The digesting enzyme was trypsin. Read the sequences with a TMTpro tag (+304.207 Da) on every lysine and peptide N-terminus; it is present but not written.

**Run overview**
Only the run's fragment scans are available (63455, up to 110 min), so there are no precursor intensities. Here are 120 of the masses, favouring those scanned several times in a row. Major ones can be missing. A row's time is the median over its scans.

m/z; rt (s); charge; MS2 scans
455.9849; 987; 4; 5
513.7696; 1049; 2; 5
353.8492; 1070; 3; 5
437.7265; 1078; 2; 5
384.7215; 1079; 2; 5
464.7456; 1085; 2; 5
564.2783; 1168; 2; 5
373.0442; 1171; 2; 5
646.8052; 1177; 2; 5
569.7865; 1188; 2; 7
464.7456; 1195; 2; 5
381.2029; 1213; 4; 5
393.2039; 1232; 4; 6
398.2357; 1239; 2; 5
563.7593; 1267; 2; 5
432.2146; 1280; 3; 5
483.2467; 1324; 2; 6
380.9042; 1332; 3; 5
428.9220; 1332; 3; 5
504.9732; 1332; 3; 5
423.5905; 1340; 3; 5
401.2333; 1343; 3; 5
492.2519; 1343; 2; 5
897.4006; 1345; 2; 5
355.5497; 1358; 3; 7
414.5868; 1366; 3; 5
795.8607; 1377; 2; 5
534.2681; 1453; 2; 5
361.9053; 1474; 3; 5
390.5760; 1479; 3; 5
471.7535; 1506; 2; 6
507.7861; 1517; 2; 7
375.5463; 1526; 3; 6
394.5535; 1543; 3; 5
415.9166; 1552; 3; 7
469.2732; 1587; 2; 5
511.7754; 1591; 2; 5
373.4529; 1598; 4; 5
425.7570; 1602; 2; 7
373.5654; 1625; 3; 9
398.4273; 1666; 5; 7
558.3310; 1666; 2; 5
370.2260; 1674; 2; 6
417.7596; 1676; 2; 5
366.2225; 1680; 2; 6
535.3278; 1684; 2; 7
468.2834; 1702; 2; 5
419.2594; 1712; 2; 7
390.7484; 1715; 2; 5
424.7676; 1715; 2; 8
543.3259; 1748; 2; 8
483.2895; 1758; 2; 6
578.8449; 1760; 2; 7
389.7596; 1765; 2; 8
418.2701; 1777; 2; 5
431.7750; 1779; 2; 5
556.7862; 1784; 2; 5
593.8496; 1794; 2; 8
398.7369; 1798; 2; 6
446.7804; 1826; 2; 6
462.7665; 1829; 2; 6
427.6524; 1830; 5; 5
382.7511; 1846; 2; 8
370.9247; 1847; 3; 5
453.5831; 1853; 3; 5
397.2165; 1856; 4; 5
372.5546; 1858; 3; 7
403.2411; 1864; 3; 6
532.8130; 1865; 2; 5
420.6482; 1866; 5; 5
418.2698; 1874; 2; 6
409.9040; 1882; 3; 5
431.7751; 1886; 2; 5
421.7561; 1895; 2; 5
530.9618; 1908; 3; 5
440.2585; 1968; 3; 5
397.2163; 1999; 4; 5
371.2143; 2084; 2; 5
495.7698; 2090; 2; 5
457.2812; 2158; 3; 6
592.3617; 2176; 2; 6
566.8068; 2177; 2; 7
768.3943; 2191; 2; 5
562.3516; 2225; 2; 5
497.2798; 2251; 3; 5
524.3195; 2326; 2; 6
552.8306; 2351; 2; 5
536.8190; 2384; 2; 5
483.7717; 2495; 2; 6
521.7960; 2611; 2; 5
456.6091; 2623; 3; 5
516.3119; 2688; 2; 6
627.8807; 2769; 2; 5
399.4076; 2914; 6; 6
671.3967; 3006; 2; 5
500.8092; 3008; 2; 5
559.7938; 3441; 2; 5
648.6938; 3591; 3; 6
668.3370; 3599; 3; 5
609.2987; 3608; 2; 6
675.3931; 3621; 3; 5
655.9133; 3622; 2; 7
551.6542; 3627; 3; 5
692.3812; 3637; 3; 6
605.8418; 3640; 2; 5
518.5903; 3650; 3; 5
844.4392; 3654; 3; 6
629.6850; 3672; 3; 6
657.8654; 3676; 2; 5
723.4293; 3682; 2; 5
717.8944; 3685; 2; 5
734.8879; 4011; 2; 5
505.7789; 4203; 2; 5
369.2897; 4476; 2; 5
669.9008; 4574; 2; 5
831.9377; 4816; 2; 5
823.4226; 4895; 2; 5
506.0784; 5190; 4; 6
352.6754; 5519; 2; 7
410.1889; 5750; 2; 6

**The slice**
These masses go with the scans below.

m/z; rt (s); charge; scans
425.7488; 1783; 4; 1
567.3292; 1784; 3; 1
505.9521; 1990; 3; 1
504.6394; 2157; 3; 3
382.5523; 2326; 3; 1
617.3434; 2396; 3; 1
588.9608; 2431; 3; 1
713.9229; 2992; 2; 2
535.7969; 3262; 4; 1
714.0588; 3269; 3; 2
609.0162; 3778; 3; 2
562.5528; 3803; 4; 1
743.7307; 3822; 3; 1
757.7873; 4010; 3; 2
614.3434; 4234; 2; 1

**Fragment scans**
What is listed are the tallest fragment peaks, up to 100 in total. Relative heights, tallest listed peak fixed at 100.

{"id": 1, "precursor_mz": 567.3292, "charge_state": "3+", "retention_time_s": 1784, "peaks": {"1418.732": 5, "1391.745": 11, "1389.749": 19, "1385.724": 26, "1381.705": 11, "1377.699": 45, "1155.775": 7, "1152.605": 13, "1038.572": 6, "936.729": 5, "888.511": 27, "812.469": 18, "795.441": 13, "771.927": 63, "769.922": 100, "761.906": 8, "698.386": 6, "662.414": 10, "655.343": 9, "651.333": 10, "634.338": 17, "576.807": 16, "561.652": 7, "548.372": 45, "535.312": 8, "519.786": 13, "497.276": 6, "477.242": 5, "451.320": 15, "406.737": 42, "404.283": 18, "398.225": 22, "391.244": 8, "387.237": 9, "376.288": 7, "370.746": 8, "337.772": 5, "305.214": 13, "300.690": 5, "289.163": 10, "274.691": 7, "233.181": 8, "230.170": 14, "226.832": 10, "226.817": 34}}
Identified fragments: 451.320 (y1) | 548.372 (y2) | 274.691 (y2²⁺) | 662.414 (y3) | 888.511 (y5) | 404.283 (b1) | 812.469 (b4) | 406.737 (b4²⁺) | 1038.572 (b6) | 519.786 (b6²⁺) | 1152.605 (b7) | 576.807 (b7²⁺) | 795.441 (b4-NH3) | 398.225 (b4-NH3²⁺) | 376.288 (a1) | 561.652 (precursor-NH3³⁺) | 305.214 (whole tag)
Peptide: VHRDPENPK
Conf.: 99%
Next best: -

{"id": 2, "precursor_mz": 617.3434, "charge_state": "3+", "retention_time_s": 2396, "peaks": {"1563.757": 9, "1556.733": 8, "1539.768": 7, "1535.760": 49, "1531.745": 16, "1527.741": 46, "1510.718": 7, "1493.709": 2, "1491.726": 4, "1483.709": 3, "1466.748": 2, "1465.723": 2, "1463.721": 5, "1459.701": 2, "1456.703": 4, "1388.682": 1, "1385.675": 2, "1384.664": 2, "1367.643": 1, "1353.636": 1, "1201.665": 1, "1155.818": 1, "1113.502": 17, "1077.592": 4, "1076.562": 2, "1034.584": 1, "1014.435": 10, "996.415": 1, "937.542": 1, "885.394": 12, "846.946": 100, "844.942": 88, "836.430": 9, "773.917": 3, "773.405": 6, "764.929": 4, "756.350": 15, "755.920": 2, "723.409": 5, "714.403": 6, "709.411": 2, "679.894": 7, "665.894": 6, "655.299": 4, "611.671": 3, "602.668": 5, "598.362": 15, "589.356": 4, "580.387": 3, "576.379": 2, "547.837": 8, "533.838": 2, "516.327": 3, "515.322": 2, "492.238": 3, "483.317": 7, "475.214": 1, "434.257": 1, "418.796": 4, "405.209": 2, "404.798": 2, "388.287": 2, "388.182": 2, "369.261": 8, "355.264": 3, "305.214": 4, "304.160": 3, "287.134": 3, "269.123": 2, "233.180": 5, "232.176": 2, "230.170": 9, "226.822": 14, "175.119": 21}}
Identified fragments: 175.119 (y1) | 304.160 (y2) | 405.209 (y3) | 492.238 (y4) | 655.299 (y5) | 756.350 (y6) | 885.394 (y7) | 1014.435 (y8) | 1113.502 (y9) | 369.261 (b1²⁺) | 418.796 (b2²⁺) | 483.317 (b3²⁺) | 547.837 (b4²⁺) | 598.362 (b5²⁺) | 679.894 (b6²⁺) | 723.409 (b7²⁺) | 287.134 (y2-NH3) | 388.182 (y3-NH3) | 475.214 (y4-NH3) | 589.356 (b5-H2O²⁺) | 714.403 (b7-H2O²⁺) | 764.929 (b8-H2O²⁺) | 611.671 (precursor-NH3³⁺) | 305.214 (whole tag)
Peptide: KVEETYSTER
Conf.: 99%
Next best: -

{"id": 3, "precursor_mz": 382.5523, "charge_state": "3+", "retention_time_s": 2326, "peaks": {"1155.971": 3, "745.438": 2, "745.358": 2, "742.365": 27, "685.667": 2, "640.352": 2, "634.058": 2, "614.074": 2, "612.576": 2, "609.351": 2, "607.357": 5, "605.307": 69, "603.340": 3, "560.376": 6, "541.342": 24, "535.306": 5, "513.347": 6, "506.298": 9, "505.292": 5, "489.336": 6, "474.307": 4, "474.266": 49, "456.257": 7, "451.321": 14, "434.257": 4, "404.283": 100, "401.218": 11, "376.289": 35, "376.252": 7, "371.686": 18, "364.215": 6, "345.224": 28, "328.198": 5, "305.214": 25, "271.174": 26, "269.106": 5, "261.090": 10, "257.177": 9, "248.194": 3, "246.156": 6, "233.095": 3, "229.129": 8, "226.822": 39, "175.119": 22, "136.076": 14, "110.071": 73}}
Identified fragments: 175.119 (y1) | 246.156 (y2) | 345.224 (y3) | 474.266 (y4) | 605.307 (y5) | 742.365 (y6) | 371.686 (y6²⁺) | 404.283 (b1) | 541.342 (b2) | 271.174 (b2²⁺) | 401.218 (b4²⁺) | 229.129 (y2-NH3) | 328.198 (y3-NH3) | 456.257 (y4-H2O) | 376.289 (a1) | 513.347 (a2) | 233.095 (internal ME-CO) | 261.090 (internal ME) | 269.106 (internal HM) | 110.071 (imm H) | 305.214 (whole tag)
Peptide: VHMEVAR
Conf.: 99%
Next best: -

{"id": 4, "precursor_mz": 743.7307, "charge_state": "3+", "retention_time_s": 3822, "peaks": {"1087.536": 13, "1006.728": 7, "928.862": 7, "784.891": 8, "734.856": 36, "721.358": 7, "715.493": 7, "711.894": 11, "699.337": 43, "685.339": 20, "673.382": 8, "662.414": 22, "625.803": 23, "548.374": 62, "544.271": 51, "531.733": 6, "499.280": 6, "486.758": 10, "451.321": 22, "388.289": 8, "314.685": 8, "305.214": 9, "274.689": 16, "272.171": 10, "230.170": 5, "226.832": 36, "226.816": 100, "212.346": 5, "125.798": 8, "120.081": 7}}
Identified fragments: 451.321 (y1) | 548.374 (y2) | 274.689 (y2²⁺) | 662.414 (y3) | 486.758 (b6²⁺) | 1087.536 (b7) | 544.271 (b7²⁺) | 625.803 (b8²⁺) | 699.337 (b9²⁺) | 734.856 (b10²⁺) | 120.081 (imm F) | 305.214 (whole tag)
Peptide: RLEN[-17.0265]GDDYFAVNPK
Conf.: 65%
Next best: another sequence or form 35%

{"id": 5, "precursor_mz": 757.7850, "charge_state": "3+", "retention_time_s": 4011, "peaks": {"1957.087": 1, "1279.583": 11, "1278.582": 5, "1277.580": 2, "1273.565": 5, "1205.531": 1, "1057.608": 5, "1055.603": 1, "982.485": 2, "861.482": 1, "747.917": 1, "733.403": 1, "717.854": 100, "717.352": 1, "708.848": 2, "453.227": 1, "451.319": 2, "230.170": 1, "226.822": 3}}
Identified fragments: 451.319 (y1) | 733.403 (b4) | 747.917 (b8²⁺) | 861.482 (b10²⁺)
Peptide: ALEDKAEELNVK
Conf.: 90%
Next best: -

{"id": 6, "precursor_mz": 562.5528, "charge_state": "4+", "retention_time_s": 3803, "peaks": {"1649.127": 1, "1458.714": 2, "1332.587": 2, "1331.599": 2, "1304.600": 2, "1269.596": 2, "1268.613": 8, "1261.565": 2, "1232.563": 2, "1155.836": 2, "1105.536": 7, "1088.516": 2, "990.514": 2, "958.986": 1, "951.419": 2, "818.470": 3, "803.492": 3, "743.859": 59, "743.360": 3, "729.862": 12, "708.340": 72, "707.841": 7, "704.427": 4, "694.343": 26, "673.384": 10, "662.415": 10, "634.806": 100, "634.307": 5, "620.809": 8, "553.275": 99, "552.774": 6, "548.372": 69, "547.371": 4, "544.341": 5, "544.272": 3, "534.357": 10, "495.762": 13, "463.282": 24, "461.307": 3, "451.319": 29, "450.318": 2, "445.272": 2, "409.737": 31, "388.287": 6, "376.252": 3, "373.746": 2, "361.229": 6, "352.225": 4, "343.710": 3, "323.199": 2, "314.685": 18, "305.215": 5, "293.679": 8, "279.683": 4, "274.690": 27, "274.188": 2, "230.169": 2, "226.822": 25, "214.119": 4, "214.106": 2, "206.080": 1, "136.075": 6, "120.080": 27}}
Identified fragments: 451.319 (y1) | 548.372 (y2) | 274.690 (y2²⁺) | 662.415 (y3) | 352.225 (b3²⁺) | 818.470 (b4) | 409.737 (b4²⁺) | 990.514 (b6) | 495.762 (b6²⁺) | 1105.536 (b7) | 553.275 (b7²⁺) | 1268.613 (b8) | 634.806 (b8²⁺) | 708.340 (b9²⁺) | 743.859 (b10²⁺) | 323.199 (y3-NH3²⁺) | 343.710 (b3-NH3²⁺) | 1088.516 (b7-NH3) | 544.272 (b7-H2O²⁺) | 214.119 (internal VN) | 120.080 (imm F) | 136.075 (imm Y) | 305.215 (whole tag)
Peptide: RLEN[+0.9840]GDDYFAVNPK
Conf.: 95%
Next best: -

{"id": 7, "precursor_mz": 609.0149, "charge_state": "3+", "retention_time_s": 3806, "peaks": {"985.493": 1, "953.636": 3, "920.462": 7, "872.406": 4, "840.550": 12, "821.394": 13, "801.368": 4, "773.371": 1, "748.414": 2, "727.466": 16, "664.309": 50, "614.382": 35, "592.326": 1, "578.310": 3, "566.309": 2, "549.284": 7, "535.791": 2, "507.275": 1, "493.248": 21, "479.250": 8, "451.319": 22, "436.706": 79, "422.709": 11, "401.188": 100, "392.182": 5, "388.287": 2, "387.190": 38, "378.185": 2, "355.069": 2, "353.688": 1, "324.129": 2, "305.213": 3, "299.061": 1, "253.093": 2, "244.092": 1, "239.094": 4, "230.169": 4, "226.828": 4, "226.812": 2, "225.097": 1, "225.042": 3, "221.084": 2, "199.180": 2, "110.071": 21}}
Identified fragments: 451.319 (y1) | 614.382 (y2) | 727.466 (y3) | 840.550 (y4) | 953.636 (y5) | 549.284 (b2) | 664.309 (b3) | 801.368 (b4) | 401.188 (b4²⁺) | 872.406 (b5) | 436.706 (b5²⁺) | 985.493 (b6) | 493.248 (b6²⁺) | 392.182 (b4-H2O²⁺) | 773.371 (a4) | 225.097 (internal DH-CO) | 253.093 (internal DH) | 324.129 (internal DHA) | 110.071 (imm H) | 305.213 (whole tag)
Peptide: EDDHAILIYK
Conf.: 99%
Next best: -

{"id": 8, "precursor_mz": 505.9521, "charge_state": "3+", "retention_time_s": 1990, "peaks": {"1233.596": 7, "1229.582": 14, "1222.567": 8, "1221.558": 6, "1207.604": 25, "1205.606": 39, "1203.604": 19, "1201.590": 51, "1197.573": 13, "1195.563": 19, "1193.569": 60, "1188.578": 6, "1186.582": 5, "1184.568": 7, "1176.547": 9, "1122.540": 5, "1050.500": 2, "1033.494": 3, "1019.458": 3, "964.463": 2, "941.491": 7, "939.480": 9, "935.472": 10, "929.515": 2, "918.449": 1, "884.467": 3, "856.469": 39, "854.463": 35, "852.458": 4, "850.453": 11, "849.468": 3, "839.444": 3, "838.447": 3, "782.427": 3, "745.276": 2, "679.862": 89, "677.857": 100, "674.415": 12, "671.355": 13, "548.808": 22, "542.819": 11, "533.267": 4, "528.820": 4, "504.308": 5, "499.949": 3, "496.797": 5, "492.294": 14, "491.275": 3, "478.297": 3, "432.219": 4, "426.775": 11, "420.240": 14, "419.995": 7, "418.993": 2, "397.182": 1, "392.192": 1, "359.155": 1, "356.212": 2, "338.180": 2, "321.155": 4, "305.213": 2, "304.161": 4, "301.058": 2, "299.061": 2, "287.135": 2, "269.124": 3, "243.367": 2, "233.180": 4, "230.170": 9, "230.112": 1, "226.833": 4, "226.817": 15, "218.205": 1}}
Identified fragments: 304.161 (y2) | 432.219 (y3) | 533.267 (y4) | 548.808 (y6²⁺) | 420.240 (b1) | 426.775 (b2²⁺) | 492.294 (b3²⁺) | 542.819 (b4²⁺) | 287.135 (y2-NH3) | 499.949 (precursor-H2O³⁺) | 305.213 (whole tag)
Peptide: DKMTQER
Conf.: 90%
Next best: -

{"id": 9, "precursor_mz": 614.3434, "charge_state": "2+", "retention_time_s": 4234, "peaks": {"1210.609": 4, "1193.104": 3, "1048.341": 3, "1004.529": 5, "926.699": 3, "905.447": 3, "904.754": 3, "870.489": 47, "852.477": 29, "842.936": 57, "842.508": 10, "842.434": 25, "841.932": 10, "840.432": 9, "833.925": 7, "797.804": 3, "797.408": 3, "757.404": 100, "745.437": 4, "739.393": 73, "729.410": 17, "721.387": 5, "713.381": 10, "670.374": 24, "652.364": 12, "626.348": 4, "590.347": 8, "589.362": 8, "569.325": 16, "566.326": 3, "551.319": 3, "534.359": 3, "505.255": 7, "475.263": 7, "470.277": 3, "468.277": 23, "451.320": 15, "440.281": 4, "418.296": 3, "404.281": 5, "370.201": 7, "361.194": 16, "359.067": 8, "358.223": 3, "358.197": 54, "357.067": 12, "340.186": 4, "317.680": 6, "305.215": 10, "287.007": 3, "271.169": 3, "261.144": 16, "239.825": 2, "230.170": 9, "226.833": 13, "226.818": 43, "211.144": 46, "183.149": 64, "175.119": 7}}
Identified fragments: 261.144 (y2) | 358.197 (y3) | 468.277 (b1) | 569.325 (b2) | 670.374 (b3) | 757.404 (b4) | 870.489 (b5) | 340.186 (y3-H2O) | 551.319 (b2-H2O) | 652.364 (b3-H2O) | 739.393 (b4-H2O) | 852.477 (b5-H2O) | 440.281 (a1) | 729.410 (a4) | 183.149 (internal LP-CO) | 211.144 (internal LP) | 305.215 (whole tag)
Peptide: YTTSLPIE
Conf.: 90%
Next best: -

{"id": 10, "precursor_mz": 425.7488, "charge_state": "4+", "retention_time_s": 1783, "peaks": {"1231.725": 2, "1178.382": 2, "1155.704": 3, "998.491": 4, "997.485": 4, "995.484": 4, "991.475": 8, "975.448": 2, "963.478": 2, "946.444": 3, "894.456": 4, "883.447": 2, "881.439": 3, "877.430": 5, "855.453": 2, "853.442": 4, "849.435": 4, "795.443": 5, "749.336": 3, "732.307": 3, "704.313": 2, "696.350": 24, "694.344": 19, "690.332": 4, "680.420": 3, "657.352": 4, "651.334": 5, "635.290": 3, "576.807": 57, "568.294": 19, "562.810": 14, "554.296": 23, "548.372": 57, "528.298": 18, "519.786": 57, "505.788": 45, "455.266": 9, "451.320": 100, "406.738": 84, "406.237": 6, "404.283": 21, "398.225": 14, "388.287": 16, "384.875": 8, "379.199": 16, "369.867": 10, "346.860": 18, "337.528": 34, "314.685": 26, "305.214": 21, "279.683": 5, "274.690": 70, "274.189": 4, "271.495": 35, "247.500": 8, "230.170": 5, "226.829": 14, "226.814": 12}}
The same neutral mass as scan 1, in a different charge state and at about the same time. Recurring here: that scan's b1, b4²⁺, b6²⁺, b7²⁺, y1, y2 and y2²⁺.
Identified fragments: 451.320 (y1) | 548.372 (y2) | 274.690 (y2²⁺) | 404.283 (b1) | 406.738 (b4²⁺) | 271.495 (b4³⁺) | 455.266 (b5²⁺) | 519.786 (b6²⁺) | 346.860 (b6³⁺) | 576.807 (b7²⁺) | 384.875 (b7³⁺) | 680.420 (b3-NH3) | 795.443 (b4-NH3) | 398.225 (b4-NH3²⁺) | 568.294 (b7-NH3²⁺) | 305.214 (whole tag)
Peptide: VHRDPENPK
Conf.: 98%
Next best: -

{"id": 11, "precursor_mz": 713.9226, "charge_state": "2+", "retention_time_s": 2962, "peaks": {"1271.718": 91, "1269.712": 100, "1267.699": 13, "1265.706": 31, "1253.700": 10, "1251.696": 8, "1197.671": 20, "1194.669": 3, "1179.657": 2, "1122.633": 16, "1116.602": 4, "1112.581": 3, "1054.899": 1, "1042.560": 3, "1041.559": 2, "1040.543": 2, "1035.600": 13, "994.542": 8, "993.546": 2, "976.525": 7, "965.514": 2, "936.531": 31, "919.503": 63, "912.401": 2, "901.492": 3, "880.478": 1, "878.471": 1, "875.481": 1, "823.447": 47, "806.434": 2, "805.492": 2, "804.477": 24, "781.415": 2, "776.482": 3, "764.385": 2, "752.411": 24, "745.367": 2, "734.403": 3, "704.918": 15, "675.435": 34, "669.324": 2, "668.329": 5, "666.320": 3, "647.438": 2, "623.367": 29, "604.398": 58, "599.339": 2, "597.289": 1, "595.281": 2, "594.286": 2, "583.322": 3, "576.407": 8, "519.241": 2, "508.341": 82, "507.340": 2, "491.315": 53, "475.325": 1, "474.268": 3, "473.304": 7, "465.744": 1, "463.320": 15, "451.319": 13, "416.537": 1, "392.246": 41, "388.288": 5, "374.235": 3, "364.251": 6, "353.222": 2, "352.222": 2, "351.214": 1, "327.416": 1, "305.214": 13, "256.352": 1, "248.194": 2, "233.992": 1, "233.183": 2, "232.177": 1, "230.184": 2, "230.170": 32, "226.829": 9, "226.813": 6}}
Identified fragments: 451.319 (y1) | 508.341 (y2) | 623.367 (y3) | 752.411 (y4) | 823.447 (y5) | 936.531 (y6) | 1035.600 (y7) | 392.246 (b1) | 491.315 (b2) | 604.398 (b3) | 675.435 (b4) | 804.477 (b5) | 919.503 (b6) | 976.525 (b7) | 734.403 (y4-H2O) | 473.304 (b2-H2O) | 901.492 (b6-H2O) | 364.251 (a1) | 463.320 (a2) | 576.407 (a3) | 647.438 (a4) | 776.482 (a5) | 704.918 (precursor-H2O²⁺) | 305.214 (whole tag)
Peptide: SVIAEDGK
Conf.: 99%
Next best: -

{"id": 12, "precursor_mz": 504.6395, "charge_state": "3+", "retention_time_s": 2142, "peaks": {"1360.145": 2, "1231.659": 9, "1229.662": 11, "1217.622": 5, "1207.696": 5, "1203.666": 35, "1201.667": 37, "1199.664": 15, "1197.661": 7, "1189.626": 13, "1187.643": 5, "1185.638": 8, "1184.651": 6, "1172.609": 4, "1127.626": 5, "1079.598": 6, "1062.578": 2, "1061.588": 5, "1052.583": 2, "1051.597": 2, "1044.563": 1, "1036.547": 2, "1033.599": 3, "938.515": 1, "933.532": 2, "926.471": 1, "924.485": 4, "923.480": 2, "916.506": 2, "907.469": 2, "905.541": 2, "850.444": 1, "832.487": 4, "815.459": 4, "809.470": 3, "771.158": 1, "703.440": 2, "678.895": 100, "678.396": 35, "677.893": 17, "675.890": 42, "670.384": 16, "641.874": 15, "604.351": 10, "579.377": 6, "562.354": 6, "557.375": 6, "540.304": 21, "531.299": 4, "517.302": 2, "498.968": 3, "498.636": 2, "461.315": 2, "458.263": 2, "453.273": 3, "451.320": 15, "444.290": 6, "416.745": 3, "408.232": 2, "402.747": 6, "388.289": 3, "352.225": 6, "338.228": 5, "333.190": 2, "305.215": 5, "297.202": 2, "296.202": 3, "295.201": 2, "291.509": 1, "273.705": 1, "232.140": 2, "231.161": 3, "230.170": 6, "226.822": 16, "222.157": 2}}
Identified fragments: 451.320 (y1) | 579.377 (y2) | 809.470 (y4) | 938.515 (y5) | 1051.597 (y6) | 461.315 (b1) | 231.161 (b1²⁺) | 703.440 (b3) | 352.225 (b3²⁺) | 832.487 (b4) | 416.745 (b4²⁺) | 933.532 (b5) | 1061.588 (b6) | 531.299 (b6²⁺) | 562.354 (y2-NH3) | 517.302 (y6-H2O²⁺) | 557.375 (b2-NH3) | 815.459 (b4-NH3) | 408.232 (b4-NH3²⁺) | 916.506 (b5-NH3) | 458.263 (b5-H2O²⁺) | 1044.563 (b6-NH3) | 905.541 (a5) | 1033.599 (a6) | 498.636 (precursor-H2O³⁺) | 498.968 (precursor-NH3³⁺) | 305.215 (whole tag)
Peptide: RIEETQK
Conf.: 90%
Next best: -

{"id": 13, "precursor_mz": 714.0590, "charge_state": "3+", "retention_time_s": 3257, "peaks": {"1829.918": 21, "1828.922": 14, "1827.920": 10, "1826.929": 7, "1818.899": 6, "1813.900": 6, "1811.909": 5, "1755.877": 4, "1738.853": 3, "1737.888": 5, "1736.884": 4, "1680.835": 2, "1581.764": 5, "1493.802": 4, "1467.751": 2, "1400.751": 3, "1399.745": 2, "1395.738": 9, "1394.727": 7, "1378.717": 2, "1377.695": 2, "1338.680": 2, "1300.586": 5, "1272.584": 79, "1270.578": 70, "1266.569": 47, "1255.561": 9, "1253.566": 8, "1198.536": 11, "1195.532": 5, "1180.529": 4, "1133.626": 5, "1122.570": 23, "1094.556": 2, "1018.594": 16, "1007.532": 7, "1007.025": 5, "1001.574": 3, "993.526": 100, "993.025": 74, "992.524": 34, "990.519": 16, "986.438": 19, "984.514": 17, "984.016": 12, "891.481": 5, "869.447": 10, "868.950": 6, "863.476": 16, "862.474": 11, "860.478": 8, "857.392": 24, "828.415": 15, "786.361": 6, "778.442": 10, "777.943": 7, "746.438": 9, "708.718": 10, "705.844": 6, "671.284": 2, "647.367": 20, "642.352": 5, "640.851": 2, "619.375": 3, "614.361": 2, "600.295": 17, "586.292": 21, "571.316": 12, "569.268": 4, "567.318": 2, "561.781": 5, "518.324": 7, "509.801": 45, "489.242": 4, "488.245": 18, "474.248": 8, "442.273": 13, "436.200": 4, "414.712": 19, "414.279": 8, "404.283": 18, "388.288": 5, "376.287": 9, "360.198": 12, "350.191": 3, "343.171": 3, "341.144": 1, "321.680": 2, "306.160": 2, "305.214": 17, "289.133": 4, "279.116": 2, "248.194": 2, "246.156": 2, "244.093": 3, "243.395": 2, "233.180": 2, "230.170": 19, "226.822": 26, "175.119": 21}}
Identified fragments: 175.119 (y1) | 246.156 (y2) | 360.198 (y3) | 489.242 (y4) | 586.292 (y5) | 1018.594 (y6) | 509.801 (y6²⁺) | 1133.626 (y7) | 567.318 (y7²⁺) | 640.851 (y8²⁺) | 1394.727 (y9) | 1493.802 (y10) | 1736.884 (y12) | 868.950 (y12²⁺) | 404.283 (b1) | 518.324 (b2) | 647.367 (b3) | 746.438 (b4) | 860.478 (b5) | 1122.570 (b7) | 777.943 (b8²⁺) | 343.171 (y3-NH3) | 569.268 (y5-NH3) | 1001.574 (y6-NH3) | 1377.695 (y9-NH3) | 990.519 (b6-NH3) | 376.287 (a1) | 619.375 (a3) | 341.144 (internal PEN) | 305.214 (whole tag) | 778.442 (b8²⁺ iso1) | 869.447 (y12²⁺ iso1) | 1395.738 (y9 iso1) | 1737.888 (y12 iso1)
Peptide: VNEVNFDKPENAR
Conf.: 99%
Next best: -

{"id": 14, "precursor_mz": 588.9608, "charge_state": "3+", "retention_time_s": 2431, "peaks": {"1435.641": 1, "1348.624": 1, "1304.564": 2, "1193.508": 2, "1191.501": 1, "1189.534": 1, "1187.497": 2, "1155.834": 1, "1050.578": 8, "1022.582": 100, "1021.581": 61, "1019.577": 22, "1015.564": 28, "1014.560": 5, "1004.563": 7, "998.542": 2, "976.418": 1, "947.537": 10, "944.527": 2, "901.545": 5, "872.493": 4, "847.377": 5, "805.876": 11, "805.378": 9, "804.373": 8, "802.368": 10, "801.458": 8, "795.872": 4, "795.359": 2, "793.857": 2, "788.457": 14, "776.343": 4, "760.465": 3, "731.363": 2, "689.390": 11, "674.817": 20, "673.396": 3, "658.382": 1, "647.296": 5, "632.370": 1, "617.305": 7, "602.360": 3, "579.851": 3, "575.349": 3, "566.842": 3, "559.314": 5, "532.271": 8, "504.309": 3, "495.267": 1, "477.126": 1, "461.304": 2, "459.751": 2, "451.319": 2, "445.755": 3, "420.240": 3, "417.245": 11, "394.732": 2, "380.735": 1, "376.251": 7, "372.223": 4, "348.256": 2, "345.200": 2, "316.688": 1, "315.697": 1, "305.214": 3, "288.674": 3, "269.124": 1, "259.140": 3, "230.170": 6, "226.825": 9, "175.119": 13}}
Identified fragments: 175.119 (y1) | 417.245 (y3) | 532.271 (y4) | 647.296 (y5) | 776.343 (y6) | 847.377 (y7) | 976.418 (y8) | 1189.534 (y10) | 1304.564 (y11) | 288.674 (b2²⁺) | 459.751 (b5²⁺) | 495.267 (b6²⁺) | 617.305 (b8²⁺) | 1348.624 (b9) | 674.817 (b9²⁺) | 731.363 (b10²⁺) | 795.872 (b11²⁺) | 559.314 (b2-NH3) | 658.382 (b3-NH3) | 305.214 (whole tag)
Peptide: RDVNEAEDDLER
Conf.: 99%
Next best: -
Likely interfering peptide: AQAGGVLTR, 2+, precursor 588.85. Ions: 504.309 (b2) | 575.349 (b3) | 602.360 (y6) | 632.370 (b4) | 673.396 (y7) | 689.390 (b5) | 788.457 (b6) | 801.458 (y8) | 901.545 (b7)

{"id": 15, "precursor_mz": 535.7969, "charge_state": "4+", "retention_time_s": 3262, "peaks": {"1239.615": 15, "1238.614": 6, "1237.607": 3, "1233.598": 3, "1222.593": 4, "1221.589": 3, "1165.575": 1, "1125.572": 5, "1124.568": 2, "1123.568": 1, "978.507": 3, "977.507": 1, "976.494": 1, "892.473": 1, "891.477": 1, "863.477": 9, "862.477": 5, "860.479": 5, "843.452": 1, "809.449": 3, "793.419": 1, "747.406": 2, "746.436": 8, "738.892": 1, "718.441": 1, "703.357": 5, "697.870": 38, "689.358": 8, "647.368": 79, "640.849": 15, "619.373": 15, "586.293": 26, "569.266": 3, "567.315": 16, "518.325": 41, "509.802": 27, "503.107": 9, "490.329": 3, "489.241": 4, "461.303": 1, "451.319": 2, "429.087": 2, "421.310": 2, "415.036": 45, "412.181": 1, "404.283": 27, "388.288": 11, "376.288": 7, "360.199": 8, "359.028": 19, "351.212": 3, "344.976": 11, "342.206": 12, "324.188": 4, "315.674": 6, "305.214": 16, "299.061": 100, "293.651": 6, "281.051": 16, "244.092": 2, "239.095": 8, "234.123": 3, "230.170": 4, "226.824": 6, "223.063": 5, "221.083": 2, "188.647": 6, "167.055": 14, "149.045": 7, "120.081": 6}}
Same neutral mass as scan 13, in a different charge state and at about the same time. The peaks in common include that scan's b4, b5, y3, y4, y5, y6²⁺, y7²⁺ and y8²⁺.
Identified fragments: 360.199 (y3) | 489.241 (y4) | 586.293 (y5) | 293.651 (y5²⁺) | 509.802 (y6²⁺) | 567.315 (y7²⁺) | 640.849 (y8²⁺) | 697.870 (y9²⁺) | 747.406 (y10²⁺) | 404.283 (b1) | 518.325 (b2) | 647.368 (b3) | 746.436 (b4) | 860.479 (b5) | 569.266 (y5-NH3) | 689.358 (y9-NH3²⁺) | 738.892 (y10-NH3²⁺) | 843.452 (b5-NH3) | 376.288 (a1) | 490.329 (a2) | 619.373 (a3) | 718.441 (a4) | 244.092 (internal NE) | 412.181 (internal PENA) | 809.449 (internal NFDK) | 120.081 (imm F) | 305.214 (whole tag)
Peptide: VNEVNFDKPENAR
Conf.: 99%
Next best: -

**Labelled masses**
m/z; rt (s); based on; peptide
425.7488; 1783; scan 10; VHRDPENPK
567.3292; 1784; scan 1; VHRDPENPK
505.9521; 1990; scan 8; DKMTQER
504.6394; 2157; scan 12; RIEETQK
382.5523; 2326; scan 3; VHMEVAR
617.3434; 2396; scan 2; KVEETYSTER
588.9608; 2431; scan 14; RDVNEAEDDLER
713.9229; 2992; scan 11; SVIAEDGK
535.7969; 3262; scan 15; VNEVNFDKPENAR
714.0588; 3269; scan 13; VNEVNFDKPENAR
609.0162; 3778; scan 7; EDDHAILIYK
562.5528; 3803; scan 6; RLEN[+0.9840]GDDYFAVNPK
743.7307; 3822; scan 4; RLEN[-17.0265]GDDYFAVNPK (uncertain)
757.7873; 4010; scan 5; ALEDKAEELNVK
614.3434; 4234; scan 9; YTTSLPIE